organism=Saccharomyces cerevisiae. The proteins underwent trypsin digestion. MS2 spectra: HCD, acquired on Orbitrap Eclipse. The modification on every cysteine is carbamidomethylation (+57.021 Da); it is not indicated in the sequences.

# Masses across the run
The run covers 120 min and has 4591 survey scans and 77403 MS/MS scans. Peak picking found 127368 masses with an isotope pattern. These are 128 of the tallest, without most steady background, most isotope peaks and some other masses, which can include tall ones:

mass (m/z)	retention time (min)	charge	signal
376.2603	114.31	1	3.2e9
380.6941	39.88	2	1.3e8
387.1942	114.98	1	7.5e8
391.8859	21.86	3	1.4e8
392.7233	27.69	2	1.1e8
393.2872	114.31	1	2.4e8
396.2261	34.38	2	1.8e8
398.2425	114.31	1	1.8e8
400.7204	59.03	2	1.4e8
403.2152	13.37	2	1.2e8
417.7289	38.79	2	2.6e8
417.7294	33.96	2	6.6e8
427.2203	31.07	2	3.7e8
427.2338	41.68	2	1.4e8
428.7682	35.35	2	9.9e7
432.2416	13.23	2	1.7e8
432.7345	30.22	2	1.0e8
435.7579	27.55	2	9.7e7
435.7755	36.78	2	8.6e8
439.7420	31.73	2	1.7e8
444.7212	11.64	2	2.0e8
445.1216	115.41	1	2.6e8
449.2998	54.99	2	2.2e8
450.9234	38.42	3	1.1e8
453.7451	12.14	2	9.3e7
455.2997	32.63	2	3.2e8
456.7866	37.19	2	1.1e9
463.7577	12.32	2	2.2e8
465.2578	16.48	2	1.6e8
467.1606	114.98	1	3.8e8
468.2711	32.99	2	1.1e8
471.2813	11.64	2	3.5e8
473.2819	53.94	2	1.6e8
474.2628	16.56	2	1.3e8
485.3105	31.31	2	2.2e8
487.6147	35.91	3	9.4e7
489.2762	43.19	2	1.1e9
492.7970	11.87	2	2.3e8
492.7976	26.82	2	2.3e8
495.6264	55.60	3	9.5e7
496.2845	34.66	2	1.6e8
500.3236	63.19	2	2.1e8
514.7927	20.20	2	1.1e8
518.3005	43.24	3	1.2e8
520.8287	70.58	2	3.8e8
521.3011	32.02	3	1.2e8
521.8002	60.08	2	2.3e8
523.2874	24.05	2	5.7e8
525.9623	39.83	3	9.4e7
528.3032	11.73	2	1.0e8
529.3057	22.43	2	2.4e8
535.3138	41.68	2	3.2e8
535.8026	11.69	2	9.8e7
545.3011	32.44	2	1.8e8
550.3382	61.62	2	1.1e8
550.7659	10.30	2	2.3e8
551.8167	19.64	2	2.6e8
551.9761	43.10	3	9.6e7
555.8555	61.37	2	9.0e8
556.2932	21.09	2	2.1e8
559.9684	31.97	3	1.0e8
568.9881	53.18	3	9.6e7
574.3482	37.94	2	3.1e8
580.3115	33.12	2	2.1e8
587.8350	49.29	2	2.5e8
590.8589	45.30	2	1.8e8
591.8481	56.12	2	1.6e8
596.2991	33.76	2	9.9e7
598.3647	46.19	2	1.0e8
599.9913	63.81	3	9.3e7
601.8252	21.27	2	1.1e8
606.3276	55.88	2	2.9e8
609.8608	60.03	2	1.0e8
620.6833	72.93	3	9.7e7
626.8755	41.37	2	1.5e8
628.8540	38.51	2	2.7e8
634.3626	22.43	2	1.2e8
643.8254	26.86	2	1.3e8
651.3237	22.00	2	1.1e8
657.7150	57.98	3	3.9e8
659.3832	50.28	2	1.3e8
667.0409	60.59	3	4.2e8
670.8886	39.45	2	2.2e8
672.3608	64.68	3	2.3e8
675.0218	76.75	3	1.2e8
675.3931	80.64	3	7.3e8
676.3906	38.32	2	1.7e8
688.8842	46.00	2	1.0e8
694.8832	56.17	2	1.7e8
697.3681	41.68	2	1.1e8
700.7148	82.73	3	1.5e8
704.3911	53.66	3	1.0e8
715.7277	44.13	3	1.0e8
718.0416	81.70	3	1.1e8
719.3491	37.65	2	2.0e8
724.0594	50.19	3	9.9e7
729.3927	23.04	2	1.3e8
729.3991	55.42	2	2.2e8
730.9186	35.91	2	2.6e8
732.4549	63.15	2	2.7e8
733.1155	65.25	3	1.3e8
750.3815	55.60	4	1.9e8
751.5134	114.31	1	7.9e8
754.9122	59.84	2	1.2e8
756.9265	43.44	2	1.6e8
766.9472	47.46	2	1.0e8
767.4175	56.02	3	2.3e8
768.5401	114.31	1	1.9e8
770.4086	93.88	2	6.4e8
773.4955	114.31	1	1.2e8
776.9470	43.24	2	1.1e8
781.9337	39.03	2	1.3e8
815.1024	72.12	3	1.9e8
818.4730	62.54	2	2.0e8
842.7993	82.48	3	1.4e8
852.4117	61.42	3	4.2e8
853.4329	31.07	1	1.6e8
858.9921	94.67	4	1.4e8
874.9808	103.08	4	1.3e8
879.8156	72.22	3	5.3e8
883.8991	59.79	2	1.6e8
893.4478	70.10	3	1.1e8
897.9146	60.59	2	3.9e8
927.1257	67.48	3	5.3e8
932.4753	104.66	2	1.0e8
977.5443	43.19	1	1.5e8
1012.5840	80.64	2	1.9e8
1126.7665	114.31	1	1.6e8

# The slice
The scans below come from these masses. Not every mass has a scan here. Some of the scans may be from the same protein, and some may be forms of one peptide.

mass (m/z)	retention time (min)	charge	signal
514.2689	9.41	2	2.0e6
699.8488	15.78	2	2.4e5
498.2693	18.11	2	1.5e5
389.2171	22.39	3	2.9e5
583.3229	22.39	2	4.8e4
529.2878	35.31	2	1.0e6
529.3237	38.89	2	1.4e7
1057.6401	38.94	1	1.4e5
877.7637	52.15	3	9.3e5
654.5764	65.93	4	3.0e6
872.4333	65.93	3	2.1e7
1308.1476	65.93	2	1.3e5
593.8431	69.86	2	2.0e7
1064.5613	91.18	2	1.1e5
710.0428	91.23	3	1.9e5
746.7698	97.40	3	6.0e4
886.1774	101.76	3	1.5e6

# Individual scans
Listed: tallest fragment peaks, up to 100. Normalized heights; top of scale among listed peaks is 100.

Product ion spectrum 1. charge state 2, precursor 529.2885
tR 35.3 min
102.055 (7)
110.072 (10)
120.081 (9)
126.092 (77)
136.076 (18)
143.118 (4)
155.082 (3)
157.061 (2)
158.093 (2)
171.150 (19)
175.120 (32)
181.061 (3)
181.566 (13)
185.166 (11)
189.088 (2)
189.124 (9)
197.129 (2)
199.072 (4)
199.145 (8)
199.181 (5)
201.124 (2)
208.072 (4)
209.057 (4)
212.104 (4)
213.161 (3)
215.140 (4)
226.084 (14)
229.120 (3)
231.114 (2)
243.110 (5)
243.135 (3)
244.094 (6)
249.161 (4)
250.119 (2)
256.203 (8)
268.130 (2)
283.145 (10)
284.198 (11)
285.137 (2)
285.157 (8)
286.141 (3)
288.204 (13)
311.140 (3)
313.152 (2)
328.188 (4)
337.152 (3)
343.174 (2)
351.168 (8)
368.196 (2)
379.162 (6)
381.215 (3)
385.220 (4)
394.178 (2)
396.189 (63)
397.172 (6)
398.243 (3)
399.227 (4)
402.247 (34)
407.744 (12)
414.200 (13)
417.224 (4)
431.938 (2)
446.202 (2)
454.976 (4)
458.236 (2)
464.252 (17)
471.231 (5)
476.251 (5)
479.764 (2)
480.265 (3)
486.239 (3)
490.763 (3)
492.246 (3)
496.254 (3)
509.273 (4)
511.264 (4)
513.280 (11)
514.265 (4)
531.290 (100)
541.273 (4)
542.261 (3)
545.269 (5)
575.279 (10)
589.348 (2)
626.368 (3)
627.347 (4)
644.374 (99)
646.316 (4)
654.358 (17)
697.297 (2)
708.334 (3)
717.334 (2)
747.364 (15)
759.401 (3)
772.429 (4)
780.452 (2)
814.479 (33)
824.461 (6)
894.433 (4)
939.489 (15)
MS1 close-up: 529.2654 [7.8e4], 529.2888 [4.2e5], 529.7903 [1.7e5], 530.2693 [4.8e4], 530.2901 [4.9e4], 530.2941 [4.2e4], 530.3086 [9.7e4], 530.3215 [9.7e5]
Hits:
#1 ENK(ac)LENLR, 99%
Fragment annotation: 102.055 = a1 | 126.092 = immonium K(ac)-NH3 | 143.118 = immonium K(ac) | 158.093 = y1-NH3 | 175.120 = y1 | 215.140 = internal LE-CO | 226.084 = b2-H2O | 243.135 = internal LE | 244.094 = b2 | 256.203 = internal K(ac)L-CO | 284.198 = internal K(ac)L | 285.157 = internal NK(ac) | 288.204 = y2 | 385.220 = y3-NH3 | 396.189 = b3-H2O | 397.172 = b3-NH3 | 398.243 = internal NK(ac)L | 399.227 = y6-NH3++ | 402.247 = y3 | 407.744 = y6++ | 414.200 = b3 | 509.273 = b4-H2O | 513.280 = y4-H2O | 514.265 = y4-NH3 | 531.290 = y4 | 626.368 = y5-H2O | 627.347 = y5-NH3 | 644.374 = y5 | 814.479 = y6

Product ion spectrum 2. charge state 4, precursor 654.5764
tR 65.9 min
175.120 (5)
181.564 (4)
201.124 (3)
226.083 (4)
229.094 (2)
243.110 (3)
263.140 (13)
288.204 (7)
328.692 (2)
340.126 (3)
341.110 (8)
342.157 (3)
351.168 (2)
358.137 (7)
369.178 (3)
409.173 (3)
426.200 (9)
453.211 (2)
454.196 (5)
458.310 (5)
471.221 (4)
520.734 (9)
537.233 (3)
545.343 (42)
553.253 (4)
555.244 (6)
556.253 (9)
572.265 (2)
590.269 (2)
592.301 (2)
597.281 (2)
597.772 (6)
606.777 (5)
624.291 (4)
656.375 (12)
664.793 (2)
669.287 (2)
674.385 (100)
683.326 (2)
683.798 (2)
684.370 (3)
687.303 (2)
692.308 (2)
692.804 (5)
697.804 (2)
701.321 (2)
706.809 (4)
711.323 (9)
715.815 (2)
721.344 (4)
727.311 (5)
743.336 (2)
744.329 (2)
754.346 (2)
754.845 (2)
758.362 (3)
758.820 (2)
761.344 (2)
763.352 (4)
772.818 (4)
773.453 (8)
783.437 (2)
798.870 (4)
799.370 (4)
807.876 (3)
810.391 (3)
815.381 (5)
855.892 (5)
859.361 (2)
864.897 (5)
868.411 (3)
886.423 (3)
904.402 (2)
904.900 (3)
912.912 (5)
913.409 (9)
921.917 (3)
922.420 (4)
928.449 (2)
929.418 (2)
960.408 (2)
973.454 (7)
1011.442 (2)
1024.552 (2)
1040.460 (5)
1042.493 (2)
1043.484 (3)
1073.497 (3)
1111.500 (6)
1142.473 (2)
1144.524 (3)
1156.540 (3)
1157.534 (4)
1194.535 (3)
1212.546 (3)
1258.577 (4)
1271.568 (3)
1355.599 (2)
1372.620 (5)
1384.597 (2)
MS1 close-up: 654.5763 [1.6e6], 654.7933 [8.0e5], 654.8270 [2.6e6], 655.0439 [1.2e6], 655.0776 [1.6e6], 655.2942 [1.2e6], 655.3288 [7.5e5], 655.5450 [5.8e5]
Hits:
#1 QNDITDGK(ac)DYHTLANNVESK(ac)LR, 85%
Fragment annotation: 175.120 = y1 | 226.083 = b2-NH3 | 229.094 = internal NN | 243.110 = b2 | 288.204 = y2 | 328.692 = y5-H2O++ | 340.126 = b3-H2O | 341.110 = b3-NH3 | 358.137 = b3 | 453.211 = b4-H2O | 454.196 = b4-NH3 | 458.310 = y3 | 471.221 = b4 | 545.343 = y4 | 555.244 = b5-NH3 | 572.265 = b5 | 656.375 = y5-H2O | 669.287 = b6-H2O | 674.385 = y5 | 687.303 = b6 | 706.809 = b12-H2O++ | 715.815 = b12++ | 763.352 = b13-H2O++ | 773.453 = y6 | 798.870 = b14-H2O++ | 799.370 = b14-NH3++ | 807.876 = b14++ | 855.892 = b15-H2O++ | 864.897 = b15++ | 912.912 = b16-H2O++ | 913.409 = b16-NH3++ | 921.917 = b16++ | 922.420 = b16++ 13C | 1011.442 = b9-H2O

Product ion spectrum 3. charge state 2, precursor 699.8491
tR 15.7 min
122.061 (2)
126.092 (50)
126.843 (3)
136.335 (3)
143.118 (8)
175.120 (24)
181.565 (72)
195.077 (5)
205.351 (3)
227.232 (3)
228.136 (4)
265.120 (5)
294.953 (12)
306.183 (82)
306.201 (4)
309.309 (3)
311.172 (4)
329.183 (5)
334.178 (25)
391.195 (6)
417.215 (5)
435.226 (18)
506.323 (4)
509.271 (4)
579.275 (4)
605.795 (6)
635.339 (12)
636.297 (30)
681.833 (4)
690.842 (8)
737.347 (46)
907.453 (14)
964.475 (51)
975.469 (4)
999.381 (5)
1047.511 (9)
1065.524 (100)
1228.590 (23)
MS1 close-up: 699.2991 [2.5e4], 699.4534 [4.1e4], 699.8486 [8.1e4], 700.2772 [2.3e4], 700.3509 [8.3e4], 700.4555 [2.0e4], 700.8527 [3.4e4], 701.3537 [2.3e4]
Hits:
#1 K(ac)YTGK(ac)TGSTTDR, 90%
Fragment annotation: 126.092 = immonium K(ac)-NH3 | 143.118 = a1 | 175.120 = y1 | 228.136 = internal GK(ac) | 265.120 = internal YT | 306.183 = a2 | 311.172 = internal TGK(ac)-H2O | 329.183 = internal TGK(ac) | 334.178 = b2 | 391.195 = y3 | 417.215 = b3-H2O | 435.226 = b3 | 579.275 = y5 | 605.795 = y11-H2O++ | 636.297 = y6 | 690.842 = precursor-H2O++ | 737.347 = y7 | 907.453 = b8 | 964.475 = y9 | 1047.511 = y10-H2O | 1065.524 = y10 | 1228.590 = y11

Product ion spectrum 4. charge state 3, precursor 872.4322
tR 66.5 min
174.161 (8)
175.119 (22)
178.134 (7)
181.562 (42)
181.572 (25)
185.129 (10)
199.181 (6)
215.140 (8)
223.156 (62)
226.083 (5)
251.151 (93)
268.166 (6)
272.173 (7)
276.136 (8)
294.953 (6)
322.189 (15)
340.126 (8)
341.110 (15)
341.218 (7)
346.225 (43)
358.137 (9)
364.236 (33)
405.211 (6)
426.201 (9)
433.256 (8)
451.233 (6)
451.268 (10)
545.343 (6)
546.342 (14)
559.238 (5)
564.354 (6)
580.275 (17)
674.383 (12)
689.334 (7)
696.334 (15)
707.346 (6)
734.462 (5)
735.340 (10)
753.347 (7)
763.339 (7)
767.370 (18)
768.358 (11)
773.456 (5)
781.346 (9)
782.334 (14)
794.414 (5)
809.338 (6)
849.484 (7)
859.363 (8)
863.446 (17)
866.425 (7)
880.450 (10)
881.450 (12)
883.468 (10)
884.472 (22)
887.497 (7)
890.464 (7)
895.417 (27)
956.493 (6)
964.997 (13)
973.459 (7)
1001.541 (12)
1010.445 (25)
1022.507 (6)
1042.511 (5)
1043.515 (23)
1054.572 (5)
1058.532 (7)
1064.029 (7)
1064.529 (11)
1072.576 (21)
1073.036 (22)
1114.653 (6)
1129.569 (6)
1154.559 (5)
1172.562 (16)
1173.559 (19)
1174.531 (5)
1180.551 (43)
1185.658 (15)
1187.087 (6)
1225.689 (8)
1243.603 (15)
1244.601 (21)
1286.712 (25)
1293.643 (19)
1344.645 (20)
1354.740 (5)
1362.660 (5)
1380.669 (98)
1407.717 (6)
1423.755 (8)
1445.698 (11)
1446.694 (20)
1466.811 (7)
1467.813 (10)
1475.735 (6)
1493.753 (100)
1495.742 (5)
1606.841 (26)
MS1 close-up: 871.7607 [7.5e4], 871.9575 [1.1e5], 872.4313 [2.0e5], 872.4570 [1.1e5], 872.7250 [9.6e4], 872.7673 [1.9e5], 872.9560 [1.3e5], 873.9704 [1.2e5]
Same neutral mass as scan 2, in a different charge state. Shared peaks include that scan's b3, y1, y4, y5 and y6.
Hits:
#1 QNDITDGK(ac)DYHTLANNVESK(ac)LR, 85%
Fragment annotation: 175.119 = y1 | 226.083 = b2-NH3 | 340.126 = b3-H2O | 341.110 = b3-NH3 | 358.137 = b3 | 545.343 = y4 | 674.383 = y5 | 773.456 = y6 | 866.425 = precursor-H2O+++ | 887.497 = y7 | 956.493 = y16-NH3++ | 964.997 = y16++ | 1001.541 = y8 | 1022.507 = y17++ | 1054.572 = y9-H2O | 1064.029 = y18-H2O++ | 1064.529 = y18-NH3++ | 1072.576 = y9 | 1073.036 = y18++ | 1129.569 = y19++ | 1185.658 = y10 | 1187.087 = y20++ | 1286.712 = y11 | 1423.755 = y12

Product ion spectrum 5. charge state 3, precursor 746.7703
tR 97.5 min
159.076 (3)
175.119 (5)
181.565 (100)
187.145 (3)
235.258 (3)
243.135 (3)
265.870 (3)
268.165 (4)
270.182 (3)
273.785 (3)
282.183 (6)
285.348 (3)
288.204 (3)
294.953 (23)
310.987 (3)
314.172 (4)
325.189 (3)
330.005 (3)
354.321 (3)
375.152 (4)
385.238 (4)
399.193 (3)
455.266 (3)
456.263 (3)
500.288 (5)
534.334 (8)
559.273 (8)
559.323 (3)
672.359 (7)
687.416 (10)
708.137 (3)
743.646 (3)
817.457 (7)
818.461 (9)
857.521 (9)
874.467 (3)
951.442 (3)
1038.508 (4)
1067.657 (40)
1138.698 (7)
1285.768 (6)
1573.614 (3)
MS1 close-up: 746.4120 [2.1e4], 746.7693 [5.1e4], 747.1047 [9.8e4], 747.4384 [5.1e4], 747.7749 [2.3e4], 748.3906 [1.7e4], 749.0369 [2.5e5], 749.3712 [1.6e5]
Hits:
#1 SSAEIAIPALFAPLK(ac)SGK(ac)VVR, 40%
Fragment annotation: 175.119 = y1 | 282.183 = internal AIP | 314.172 = internal AEI | 375.152 = b4 | 500.288 = internal PALFA | 534.334 = y9++ | 559.273 = b6 | 672.359 = b7 | 687.416 = y6 | 857.521 = y7 | 1067.657 = y9 | 1138.698 = y10 | 1285.768 = y11

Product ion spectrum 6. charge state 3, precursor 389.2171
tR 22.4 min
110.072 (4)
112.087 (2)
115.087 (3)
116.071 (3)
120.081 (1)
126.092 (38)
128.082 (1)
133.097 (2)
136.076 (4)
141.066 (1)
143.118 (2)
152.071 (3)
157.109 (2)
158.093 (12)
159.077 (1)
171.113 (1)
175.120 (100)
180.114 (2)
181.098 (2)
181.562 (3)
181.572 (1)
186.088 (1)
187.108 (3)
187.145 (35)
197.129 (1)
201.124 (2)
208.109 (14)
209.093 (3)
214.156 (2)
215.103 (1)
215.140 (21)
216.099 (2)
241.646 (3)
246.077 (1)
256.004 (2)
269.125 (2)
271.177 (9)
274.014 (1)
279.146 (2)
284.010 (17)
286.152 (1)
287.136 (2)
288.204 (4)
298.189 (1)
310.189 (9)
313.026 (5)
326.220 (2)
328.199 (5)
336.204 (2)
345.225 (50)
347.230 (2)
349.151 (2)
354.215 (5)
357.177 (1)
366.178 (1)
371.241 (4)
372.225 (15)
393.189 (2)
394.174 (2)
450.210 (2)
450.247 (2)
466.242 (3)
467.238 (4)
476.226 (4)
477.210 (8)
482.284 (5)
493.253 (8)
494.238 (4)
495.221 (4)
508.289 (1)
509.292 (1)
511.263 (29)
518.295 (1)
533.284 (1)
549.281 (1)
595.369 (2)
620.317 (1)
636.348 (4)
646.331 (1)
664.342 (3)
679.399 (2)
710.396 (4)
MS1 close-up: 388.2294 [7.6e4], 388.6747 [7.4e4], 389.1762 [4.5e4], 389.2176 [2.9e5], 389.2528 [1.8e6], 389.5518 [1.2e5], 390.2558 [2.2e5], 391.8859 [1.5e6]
Hits:
#1 K(ac)ADVDLHK(ac)R, 90%
Fragment annotation: 110.072 = immonium H | 112.087 = immonium R-NH3 | 126.092 = immonium K(ac)-NH3 | 143.118 = a1 | 157.109 = y1-H2O | 158.093 = y1-NH3 | 175.120 = y1 | 214.156 = a2 | 241.646 = y3++ | 298.189 = y4++ | 328.199 = y2-NH3 | 345.225 = y2 | 357.177 = b3 | 366.178 = internal DLH | 482.284 = y3 | 595.369 = y4 | 710.396 = y5

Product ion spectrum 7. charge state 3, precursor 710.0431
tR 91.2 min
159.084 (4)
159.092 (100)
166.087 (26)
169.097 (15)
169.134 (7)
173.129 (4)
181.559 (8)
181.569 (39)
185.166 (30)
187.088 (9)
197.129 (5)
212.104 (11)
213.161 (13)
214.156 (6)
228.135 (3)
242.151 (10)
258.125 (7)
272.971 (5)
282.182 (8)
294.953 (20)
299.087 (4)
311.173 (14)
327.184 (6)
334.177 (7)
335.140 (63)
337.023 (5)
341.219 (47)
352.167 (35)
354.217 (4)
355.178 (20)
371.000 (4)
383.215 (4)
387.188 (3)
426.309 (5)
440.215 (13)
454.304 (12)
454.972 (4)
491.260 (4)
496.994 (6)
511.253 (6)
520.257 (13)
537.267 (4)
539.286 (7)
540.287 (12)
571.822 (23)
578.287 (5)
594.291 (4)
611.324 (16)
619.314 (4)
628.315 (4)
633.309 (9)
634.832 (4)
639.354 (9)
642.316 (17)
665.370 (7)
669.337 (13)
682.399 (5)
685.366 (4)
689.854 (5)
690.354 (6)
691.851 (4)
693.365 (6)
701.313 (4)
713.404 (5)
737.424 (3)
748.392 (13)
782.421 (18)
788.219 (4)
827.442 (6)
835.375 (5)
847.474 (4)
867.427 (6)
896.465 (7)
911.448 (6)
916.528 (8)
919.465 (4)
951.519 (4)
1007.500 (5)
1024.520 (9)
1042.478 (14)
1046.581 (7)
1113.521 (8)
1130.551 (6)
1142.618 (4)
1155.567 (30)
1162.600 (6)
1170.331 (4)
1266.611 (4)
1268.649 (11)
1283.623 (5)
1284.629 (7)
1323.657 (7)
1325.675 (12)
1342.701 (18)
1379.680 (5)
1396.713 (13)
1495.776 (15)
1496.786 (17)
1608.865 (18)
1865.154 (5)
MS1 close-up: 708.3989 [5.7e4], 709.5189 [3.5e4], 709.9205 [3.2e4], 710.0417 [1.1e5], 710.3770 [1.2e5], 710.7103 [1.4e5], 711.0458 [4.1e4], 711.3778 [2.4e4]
Hits:
#1 IVQIMQNPTHYK(ac)IPAWF, 99%
Fragment annotation: 159.092 = immonium W | 166.087 = y1 | 185.166 = a2 | 213.161 = b2 | 282.182 = internal IPA | 341.219 = b3 | 352.167 = y2 | 355.178 = internal PAW | 426.309 = a4 | 454.304 = b4 | 520.257 = y4 | 669.337 = internal PTHYK(ac) | 713.404 = b6 | 748.392 = b12++ | 782.421 = internal PTHYK(ac)I | 827.442 = b7 | 1162.600 = b10 | 1325.675 = b11 | 1495.776 = b12 | 1496.786 = b12 13C | 1608.865 = b13

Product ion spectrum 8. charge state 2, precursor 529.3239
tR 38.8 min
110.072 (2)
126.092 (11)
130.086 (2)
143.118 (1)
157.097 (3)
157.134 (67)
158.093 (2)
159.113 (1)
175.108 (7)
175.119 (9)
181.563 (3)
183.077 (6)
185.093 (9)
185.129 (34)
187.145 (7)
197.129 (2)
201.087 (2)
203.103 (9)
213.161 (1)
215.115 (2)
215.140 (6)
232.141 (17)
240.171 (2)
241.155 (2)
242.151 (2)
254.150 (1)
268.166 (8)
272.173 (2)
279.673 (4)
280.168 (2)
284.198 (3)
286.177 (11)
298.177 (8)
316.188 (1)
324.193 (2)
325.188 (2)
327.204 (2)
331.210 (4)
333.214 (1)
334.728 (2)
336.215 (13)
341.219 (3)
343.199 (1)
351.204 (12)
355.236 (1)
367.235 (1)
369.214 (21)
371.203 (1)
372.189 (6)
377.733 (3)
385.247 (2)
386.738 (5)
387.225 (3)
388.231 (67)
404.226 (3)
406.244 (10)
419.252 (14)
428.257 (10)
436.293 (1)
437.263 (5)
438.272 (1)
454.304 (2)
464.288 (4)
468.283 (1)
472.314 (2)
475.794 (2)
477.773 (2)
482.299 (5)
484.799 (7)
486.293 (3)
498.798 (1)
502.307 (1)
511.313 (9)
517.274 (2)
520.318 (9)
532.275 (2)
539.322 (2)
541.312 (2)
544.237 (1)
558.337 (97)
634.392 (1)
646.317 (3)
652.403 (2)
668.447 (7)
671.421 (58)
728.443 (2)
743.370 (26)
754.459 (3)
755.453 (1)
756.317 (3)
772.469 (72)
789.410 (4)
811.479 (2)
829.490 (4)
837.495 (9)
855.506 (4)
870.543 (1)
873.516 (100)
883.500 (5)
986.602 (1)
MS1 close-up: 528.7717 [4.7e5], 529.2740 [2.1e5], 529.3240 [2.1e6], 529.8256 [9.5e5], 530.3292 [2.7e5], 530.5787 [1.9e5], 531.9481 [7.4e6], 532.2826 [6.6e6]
Hits:
#1 ALTTIK(ac)GVGR, 99%
Fragment annotation: 126.092 = immonium K(ac)-NH3 | 143.118 = immonium K(ac) | 157.097 = internal GV | 157.134 = a2 | 158.093 = y1-NH3 | 175.108 = internal TT-CO | 175.119 = y1 | 185.093 = internal TT-H2O | 185.129 = b2 | 187.145 = internal LT-CO | 197.129 = internal LT-H2O | 203.103 = internal TT | 215.115 = y2-NH3 | 215.140 = internal LT | 232.141 = y2 | 268.166 = b3-H2O | 279.673 = y5++ | 284.198 = internal IK(ac) | 286.177 = b3 | 298.177 = internal LTT-H2O | 316.188 = internal LTT | 327.204 = internal K(ac)GV | 331.210 = y3 | 336.215 = y6++ | 341.219 = internal IK(ac)G | 367.235 = internal TIK(ac)-H2O | 369.214 = b4-H2O | 371.203 = y4-NH3 | 377.733 = y7-H2O++ | 385.247 = internal TIK(ac) | 386.738 = y7++ | 387.225 = b4 | 388.231 = y4 | 428.257 = y8-H2O++ | 437.263 = y8++ | 482.299 = b5-H2O | 484.799 = y9-H2O++ | 486.293 = internal TTIK(ac) | 520.318 = precursor-H2O++ | 541.312 = y5-NH3 | 558.337 = y5 | 652.403 = b6-H2O | 671.421 = y6 | 754.459 = y7-H2O | 772.469 = y7 | 855.506 = y8-H2O | 873.516 = y8 | 986.602 = y9

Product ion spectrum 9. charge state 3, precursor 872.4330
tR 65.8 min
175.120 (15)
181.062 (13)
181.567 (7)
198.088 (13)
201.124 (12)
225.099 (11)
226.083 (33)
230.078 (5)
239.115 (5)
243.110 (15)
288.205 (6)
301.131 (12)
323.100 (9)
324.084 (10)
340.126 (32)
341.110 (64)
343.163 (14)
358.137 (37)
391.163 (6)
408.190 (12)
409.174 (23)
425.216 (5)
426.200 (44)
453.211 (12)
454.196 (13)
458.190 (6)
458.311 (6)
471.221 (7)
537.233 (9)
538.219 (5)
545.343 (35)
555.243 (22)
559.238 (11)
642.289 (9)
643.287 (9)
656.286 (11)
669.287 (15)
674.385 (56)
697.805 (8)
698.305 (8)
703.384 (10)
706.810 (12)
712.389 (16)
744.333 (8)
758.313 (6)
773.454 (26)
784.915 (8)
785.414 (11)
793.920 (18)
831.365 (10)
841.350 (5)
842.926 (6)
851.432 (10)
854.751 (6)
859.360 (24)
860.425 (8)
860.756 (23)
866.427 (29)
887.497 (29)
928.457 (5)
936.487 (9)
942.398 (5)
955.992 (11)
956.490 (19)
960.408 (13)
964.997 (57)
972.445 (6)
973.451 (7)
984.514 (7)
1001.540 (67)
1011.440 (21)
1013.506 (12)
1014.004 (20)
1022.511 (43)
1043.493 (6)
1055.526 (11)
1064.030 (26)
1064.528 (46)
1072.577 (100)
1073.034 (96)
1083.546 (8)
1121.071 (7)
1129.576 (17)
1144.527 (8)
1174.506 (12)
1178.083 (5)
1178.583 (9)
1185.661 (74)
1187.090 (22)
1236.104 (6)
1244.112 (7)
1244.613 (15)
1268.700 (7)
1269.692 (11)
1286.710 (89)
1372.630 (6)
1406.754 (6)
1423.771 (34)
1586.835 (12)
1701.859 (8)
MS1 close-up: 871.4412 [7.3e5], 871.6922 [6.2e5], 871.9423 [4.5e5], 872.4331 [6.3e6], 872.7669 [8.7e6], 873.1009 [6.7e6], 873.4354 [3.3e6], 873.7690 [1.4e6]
The same neutral mass as scan 2, at another charge and at about the same time. The peaks in common include scan 2's b3, b4, y1, y2, y3, y4, y5 and y6.
Hits:
#1 QNDITDGK(ac)DYHTLANNVESK(ac)LR, 90%
Fragment annotation: 175.120 = y1 | 225.099 = b2-H2O | 226.083 = b2-NH3 | 230.078 = internal ND | 239.115 = internal HT | 243.110 = b2 | 288.205 = y2 | 301.131 = internal YH | 340.126 = b3-H2O | 341.110 = b3-NH3 | 343.163 = internal NDI | 358.137 = b3 | 453.211 = b4-H2O | 454.196 = b4-NH3 | 458.190 = internal DGK(ac)D | 458.311 = y3 | 471.221 = b4 | 545.343 = y4 | 555.243 = b5-NH3 | 656.286 = b11-H2O++ | 669.287 = b6-H2O | 674.385 = y5 | 703.384 = y12-H2O++ | 706.810 = b12-H2O++ | 712.389 = y12++ | 773.454 = y6 | 784.915 = y13-H2O++ | 785.414 = y13-NH3++ | 793.920 = y13++ | 842.926 = y14-NH3++ | 851.432 = y14++ | 866.427 = precursor-H2O+++ | 887.497 = y7 | 936.487 = y15++ | 955.992 = y16-H2O++ | 956.490 = y16-NH3++ | 964.997 = y16++ | 984.514 = y8-NH3 | 1001.540 = y8 | 1011.440 = b9-H2O | 1013.506 = y17-H2O++ | 1014.004 = y17-NH3++ | 1022.511 = y17++ | 1064.030 = y18-H2O++ | 1064.528 = y18-NH3++ | 1072.577 = y9 | 1073.034 = y18++ | 1121.071 = y19-NH3++ | 1129.576 = y19++ | 1174.506 = b10-H2O | 1178.083 = y20-H2O++ | 1178.583 = y20-NH3++ | 1185.661 = y10 | 1187.090 = y20++ | 1244.112 = y21++ | 1244.613 = y21++ 13C | 1268.700 = y11-H2O | 1269.692 = y11-NH3 | 1286.710 = y11 | 1406.754 = y12-NH3 | 1423.771 = y12 | 1586.835 = y13 | 1701.859 = y14

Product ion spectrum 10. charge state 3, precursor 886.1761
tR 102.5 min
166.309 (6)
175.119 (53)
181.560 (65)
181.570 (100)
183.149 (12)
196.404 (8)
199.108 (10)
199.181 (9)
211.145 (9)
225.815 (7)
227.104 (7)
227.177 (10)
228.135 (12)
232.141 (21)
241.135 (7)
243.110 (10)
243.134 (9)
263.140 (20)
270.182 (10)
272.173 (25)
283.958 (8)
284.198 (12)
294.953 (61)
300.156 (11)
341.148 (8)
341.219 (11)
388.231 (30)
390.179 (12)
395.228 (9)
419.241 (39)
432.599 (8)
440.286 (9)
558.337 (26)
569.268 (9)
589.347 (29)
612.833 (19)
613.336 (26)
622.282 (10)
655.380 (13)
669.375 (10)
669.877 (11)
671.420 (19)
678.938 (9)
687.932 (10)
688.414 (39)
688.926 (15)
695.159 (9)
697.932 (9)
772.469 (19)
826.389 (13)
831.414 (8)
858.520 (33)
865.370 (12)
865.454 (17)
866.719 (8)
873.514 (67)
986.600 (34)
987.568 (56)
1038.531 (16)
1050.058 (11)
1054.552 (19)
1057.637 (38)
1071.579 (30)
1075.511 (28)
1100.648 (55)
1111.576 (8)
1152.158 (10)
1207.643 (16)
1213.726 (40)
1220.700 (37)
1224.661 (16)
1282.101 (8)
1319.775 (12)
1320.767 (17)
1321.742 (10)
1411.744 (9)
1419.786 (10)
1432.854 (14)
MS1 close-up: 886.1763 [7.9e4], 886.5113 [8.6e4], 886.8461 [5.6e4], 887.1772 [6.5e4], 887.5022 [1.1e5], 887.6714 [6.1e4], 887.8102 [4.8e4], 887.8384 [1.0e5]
Compared with scan 8, this peptide measures about 1598.87 Da heavier. Shared peaks include that scan's y1, y2, y4, y5, y6, y7, y8 and y9.
Hits:
#1 LLNTNVDGNIK(ac)IVYALTTIK(ac)GVGR, 90%
Fragment annotation: 175.119 = y1 | 199.181 = a2 | 227.177 = b2 | 232.141 = y2 | 341.219 = b3 | 388.231 = y4 | 440.286 = internal IK(ac)GV | 558.337 = y5 | 612.833 = b11++ | 613.336 = b11++ 13C | 655.380 = b6 | 669.375 = b12++ | 669.877 = b12++ 13C | 671.420 = y6 | 772.469 = y7 | 858.520 = y15++ | 873.514 = y8 | 986.600 = y9 | 1054.552 = b10 | 1057.637 = y10 | 1207.643 = b11-NH3 | 1220.700 = y11 | 1224.661 = b11 | 1319.775 = y12 | 1419.786 = b13-NH3 | 1432.854 = y13

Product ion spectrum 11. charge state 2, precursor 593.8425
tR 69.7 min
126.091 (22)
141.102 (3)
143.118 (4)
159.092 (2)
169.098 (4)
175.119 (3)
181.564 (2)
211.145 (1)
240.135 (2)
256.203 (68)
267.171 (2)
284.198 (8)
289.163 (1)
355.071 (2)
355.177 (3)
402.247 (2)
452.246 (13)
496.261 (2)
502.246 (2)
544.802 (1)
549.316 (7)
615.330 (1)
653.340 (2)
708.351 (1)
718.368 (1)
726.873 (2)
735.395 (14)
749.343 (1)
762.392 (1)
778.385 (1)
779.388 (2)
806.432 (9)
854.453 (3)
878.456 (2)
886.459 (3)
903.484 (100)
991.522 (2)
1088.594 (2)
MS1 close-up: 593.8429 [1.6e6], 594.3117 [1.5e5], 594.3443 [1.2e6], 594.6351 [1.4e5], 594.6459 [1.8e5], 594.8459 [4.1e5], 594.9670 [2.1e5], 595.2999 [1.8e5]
Hits:
#1 K(ac)IPAWFLNR, 99%
Fragment annotation: 126.091 = immonium K(ac)-NH3 | 141.102 = internal PA-CO | 143.118 = a1 | 159.092 = immonium W | 169.098 = internal PA | 175.119 = y1 | 211.145 = internal IP | 256.203 = a2 | 267.171 = b2-NH3 | 284.198 = b2 | 289.163 = y2 | 355.177 = internal PAW | 402.247 = y3 | 452.246 = y7++ | 502.246 = internal PAWF | 549.316 = y4 | 615.330 = internal PAWFL | 718.368 = y5-NH3 | 735.395 = y5 | 806.432 = y6 | 886.459 = y7-NH3 | 903.484 = y7

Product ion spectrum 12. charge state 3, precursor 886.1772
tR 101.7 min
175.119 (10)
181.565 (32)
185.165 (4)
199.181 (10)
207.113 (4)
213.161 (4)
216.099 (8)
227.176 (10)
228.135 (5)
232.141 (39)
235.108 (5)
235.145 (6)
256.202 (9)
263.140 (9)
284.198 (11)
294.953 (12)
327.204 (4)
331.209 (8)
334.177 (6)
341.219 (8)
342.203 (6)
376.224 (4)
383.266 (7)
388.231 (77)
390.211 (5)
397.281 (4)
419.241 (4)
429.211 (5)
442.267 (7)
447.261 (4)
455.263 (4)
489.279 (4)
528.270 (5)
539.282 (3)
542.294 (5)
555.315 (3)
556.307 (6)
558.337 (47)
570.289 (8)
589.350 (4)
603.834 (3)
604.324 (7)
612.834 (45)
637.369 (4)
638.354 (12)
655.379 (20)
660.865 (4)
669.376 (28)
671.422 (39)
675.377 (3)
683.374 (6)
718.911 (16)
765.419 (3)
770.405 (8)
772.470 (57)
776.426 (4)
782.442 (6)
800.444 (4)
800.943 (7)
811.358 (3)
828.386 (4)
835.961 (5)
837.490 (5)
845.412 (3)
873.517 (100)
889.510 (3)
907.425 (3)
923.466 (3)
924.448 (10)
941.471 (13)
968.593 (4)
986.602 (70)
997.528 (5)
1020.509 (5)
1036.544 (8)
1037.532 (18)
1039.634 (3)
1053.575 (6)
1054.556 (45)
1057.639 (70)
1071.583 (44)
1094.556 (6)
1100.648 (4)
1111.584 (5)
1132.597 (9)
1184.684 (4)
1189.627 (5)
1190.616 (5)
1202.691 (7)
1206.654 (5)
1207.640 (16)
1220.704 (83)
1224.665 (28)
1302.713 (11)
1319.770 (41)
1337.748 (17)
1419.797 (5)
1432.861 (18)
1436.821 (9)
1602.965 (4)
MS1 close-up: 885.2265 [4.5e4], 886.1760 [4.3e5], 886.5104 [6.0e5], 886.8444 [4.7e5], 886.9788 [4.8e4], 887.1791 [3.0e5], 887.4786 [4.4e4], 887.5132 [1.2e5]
The same precursor as scan 10. Recurring here: scan 10's y6, y7, y8, y9, y10, y11, y12 and y13.
Hits:
#1 LLNTNVDGNIK(ac)IVYALTTIK(ac)GVGR, 90%
Fragment annotation: 175.119 = y1 | 185.165 = internal IV-CO | 199.181 = a2 | 207.113 = internal YA-CO | 213.161 = internal IV | 216.099 = internal NT | 227.176 = b2 | 228.135 = internal LN | 232.141 = y2 | 235.108 = internal YA | 235.145 = internal VY-CO | 256.202 = internal IK(ac)-CO | 263.140 = internal VY | 284.198 = internal IK(ac) | 327.204 = internal K(ac)GV | 331.209 = y3 | 334.177 = internal VYA | 341.219 = b3 | 376.224 = internal IVY | 383.266 = internal K(ac)IV | 388.231 = y4 | 397.281 = internal IK(ac)I | 429.211 = internal NTNV | 442.267 = b4 | 447.261 = internal IVYA | 455.263 = internal GNIK(ac) | 539.282 = b5-NH3 | 556.307 = b5 | 558.337 = y5 | 603.834 = b11-H2O++ | 604.324 = b11-NH3++ | 612.834 = b11++ | 637.369 = b6-H2O | 638.354 = b6-NH3 | 655.379 = b6 | 660.865 = b12-NH3++ | 669.376 = b12++ | 671.422 = y6 | 718.911 = b13++ | 770.405 = b7 | 772.470 = y7 | 800.444 = b14++ | 800.943 = b14++ 13C | 835.961 = b15++ | 873.517 = y8 | 923.466 = b9-H2O | 924.448 = b9-NH3 | 941.471 = b9 | 968.593 = y9-H2O | 986.602 = y9 | 1036.544 = b10-H2O | 1037.532 = b10-NH3 | 1039.634 = y10-H2O | 1054.556 = b10 | 1057.639 = y10 | 1202.691 = y11-H2O | 1206.654 = b11-H2O | 1207.640 = b11-NH3 | 1220.704 = y11 | 1224.665 = b11 | 1319.770 = y12 | 1337.748 = b12 | 1419.797 = b13-NH3 | 1432.861 = y13 | 1436.821 = b13 | 1602.965 = y14

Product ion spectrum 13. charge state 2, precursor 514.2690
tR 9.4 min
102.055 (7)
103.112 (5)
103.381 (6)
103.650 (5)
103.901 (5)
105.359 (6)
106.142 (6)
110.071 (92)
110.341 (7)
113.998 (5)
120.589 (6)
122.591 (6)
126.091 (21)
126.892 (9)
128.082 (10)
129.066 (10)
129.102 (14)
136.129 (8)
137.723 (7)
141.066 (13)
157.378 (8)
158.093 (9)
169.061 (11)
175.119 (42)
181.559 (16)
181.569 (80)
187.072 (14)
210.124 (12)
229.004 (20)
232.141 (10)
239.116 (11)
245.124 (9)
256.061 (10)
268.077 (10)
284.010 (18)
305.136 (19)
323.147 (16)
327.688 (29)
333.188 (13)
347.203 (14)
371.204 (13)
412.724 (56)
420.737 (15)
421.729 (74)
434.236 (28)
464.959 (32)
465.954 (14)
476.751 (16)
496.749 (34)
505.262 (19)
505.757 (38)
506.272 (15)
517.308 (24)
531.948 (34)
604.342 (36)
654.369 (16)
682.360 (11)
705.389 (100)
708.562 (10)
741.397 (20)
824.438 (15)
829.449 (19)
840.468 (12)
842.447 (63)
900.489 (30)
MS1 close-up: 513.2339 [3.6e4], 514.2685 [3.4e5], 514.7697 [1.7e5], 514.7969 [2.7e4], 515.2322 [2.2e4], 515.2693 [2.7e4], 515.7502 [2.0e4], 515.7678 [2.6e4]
Hits:
#1 GQHTK(ac)TTGR, 99%
Fragment annotation: 110.071 = immonium H | 126.091 = immonium K(ac)-NH3 | 158.093 = a2 | 169.061 = b2-NH3 | 175.119 = y1 | 232.141 = y2 | 239.116 = internal HT | 305.136 = b3-H2O | 323.147 = b3 | 333.188 = y3 | 412.724 = y7-H2O++ | 421.729 = y7++ | 434.236 = y4 | 476.751 = y8-H2O++ | 505.262 = precursor-H2O++ | 505.757 = precursor-NH3++ | 604.342 = y5 | 705.389 = y6 | 824.438 = y7-H2O | 842.447 = y7

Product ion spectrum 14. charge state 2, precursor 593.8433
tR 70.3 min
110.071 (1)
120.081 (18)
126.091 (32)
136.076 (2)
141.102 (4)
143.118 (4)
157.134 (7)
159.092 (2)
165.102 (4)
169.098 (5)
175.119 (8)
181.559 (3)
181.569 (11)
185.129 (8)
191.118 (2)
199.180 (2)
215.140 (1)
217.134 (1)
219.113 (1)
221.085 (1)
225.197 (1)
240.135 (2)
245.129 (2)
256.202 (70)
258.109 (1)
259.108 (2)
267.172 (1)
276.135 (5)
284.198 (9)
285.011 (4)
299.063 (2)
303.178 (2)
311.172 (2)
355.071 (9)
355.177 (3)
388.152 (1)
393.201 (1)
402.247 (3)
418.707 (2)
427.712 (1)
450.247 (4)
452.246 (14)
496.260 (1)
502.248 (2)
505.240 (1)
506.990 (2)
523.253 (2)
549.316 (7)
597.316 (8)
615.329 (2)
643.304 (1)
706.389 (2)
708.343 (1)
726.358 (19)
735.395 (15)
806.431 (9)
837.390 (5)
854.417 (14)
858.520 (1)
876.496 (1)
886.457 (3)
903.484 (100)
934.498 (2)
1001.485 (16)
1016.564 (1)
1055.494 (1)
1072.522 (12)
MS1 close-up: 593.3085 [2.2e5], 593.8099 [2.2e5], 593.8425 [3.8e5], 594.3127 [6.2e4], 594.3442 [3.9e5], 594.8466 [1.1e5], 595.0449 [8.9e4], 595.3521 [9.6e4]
The same precursor as scan 11. The peaks in common include that scan's b2, y1, y3, y4, y5, y6, y7 and y7++.
Hits:
#1 K(ac)IPAWFLNR, 99%
Fragment annotation: 120.081 = immonium F | 126.091 = immonium K(ac)-NH3 | 141.102 = internal PA-CO | 143.118 = a1 | 159.092 = immonium W | 169.098 = internal PA | 175.119 = y1 | 256.202 = a2 | 267.172 = b2-NH3 | 284.198 = b2 | 311.172 = b5-NH3++ | 355.177 = internal PAW | 402.247 = y3 | 452.246 = y7++ | 502.248 = internal PAWF | 549.316 = y4 | 615.329 = internal PAWFL | 735.395 = y5 | 806.431 = y6 | 886.457 = y7-NH3 | 903.484 = y7 | 1016.564 = y8

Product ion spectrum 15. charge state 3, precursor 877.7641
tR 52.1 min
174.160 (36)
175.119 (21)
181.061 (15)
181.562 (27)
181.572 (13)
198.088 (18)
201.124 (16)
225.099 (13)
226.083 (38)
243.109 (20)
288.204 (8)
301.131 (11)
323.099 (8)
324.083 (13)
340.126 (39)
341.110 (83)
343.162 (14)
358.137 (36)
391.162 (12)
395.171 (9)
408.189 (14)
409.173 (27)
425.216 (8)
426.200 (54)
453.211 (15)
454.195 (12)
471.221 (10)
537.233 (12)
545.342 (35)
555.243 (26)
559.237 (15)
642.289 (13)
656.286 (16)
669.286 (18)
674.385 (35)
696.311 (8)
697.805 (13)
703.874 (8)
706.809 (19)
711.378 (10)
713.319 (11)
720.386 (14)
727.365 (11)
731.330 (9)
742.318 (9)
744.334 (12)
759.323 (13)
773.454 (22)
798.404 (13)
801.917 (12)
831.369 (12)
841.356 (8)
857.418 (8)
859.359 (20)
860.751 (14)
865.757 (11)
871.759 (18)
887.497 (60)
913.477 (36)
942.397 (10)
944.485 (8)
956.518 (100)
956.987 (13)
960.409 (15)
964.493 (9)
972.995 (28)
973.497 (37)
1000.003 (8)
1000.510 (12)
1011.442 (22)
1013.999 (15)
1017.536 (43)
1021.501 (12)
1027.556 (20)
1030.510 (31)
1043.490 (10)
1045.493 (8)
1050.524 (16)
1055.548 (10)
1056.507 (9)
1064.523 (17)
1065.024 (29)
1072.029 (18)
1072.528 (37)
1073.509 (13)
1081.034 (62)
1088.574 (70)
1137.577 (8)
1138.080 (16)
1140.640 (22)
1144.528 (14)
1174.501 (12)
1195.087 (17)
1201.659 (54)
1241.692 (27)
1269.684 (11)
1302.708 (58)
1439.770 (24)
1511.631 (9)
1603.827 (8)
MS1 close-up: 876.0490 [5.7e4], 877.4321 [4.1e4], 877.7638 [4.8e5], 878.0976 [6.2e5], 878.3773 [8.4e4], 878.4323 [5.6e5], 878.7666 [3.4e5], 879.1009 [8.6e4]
Hits: not identified

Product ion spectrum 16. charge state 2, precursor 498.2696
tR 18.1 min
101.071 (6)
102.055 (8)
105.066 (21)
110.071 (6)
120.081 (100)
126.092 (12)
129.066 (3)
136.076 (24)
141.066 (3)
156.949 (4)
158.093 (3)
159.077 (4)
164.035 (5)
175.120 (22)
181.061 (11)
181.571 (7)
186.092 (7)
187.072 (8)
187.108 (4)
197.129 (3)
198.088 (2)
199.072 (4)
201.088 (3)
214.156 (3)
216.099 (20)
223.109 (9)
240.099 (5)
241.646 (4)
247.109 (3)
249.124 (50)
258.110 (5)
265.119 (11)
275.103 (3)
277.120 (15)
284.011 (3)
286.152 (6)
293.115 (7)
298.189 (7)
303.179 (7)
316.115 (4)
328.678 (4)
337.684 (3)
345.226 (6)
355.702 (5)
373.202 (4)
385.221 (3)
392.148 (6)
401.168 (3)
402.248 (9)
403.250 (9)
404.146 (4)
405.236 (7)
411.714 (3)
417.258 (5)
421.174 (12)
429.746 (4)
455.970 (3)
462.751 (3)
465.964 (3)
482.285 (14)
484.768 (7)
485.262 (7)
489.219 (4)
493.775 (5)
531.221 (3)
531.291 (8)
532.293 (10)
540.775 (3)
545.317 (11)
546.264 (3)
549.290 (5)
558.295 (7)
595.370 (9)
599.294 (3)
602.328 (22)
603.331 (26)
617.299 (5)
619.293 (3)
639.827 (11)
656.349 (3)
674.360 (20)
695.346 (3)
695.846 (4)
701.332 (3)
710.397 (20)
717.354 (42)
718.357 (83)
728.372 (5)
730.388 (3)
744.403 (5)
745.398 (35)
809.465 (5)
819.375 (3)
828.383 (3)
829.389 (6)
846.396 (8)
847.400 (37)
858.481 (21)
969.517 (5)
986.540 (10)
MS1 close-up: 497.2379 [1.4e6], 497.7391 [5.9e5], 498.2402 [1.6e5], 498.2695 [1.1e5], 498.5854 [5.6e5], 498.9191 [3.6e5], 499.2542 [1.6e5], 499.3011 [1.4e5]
Against scan 6, the neutral mass is about 170.10 Da lighter. Recurring here: scan 6's y1, y2, y3, y4, y4++ and y5. Shifted by that mass: that scan's b3 to 187.072 (b2 here).
Hits:
#1 ADVDLHK(ac)R, 90%
Fragment annotation: 110.071 = immonium H | 126.092 = immonium K(ac)-NH3 | 158.093 = y1-NH3 | 159.077 = a2 | 175.120 = y1 | 187.072 = b2 | 298.189 = y4++ | 345.226 = y2 | 355.702 = y5++ | 401.168 = b4 | 405.236 = y6++ | 462.751 = y7++ | 482.285 = y3 | 595.370 = y4 | 710.397 = y5 | 809.465 = y6
Probably mixed in: FEDAEVQR (2+, m/z 497.24): 277.120 = b2 | 303.179 = y2 | 392.148 = b3 | 402.248 = y3 | 531.291 = y4 | 602.328 = y5 | 717.354 = y6 | 846.396 = y7

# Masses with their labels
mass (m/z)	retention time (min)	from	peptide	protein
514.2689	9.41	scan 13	GQHTK(ac)TTGR	RPS18A
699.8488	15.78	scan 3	K(ac)YTGK(ac)TGSTTDR	PPE1
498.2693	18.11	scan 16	ADVDLHK(ac)R	RPS18A
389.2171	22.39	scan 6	K(ac)ADVDLHK(ac)R	RPS18A
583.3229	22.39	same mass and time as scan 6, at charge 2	K(ac)ADVDLHK(ac)R	RPS18A
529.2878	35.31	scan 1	ENK(ac)LENLR	YLH47
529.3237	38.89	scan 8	ALTTIK(ac)GVGR	RPS18A
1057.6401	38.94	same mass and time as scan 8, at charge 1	ALTTIK(ac)GVGR	RPS18A
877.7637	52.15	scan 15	no label	-
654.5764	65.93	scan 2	QNDITDGK(ac)DYHTLANNVESK(ac)LR	RPS18A
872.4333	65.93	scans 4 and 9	QNDITDGK(ac)DYHTLANNVESK(ac)LR	RPS18A
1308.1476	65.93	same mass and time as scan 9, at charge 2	QNDITDGK(ac)DYHTLANNVESK(ac)LR	RPS18A
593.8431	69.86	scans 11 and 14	K(ac)IPAWFLNR	RPS18A
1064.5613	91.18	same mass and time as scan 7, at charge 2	IVQIMQNPTHYK(ac)IPAWF	RPS18A
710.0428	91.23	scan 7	IVQIMQNPTHYK(ac)IPAWF	RPS18A
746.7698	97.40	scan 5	SSAEIAIPALFAPLK(ac)SGK(ac)VVR (only a guess)	PPE1, if the peptide is right
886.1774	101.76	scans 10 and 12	LLNTNVDGNIK(ac)IVYALTTIK(ac)GVGR	RPS18A

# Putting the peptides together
- Scans 2, 4, 6, 7, 8, 9, 10, 11, 12, 13, 14 and 16: 8 peptides of Small ribosomal subunit protein uS13A (RPS18A, P0CX55). These scans cover residues 17-40, 49-57, 69-110 and 135-143 of its 146 residues.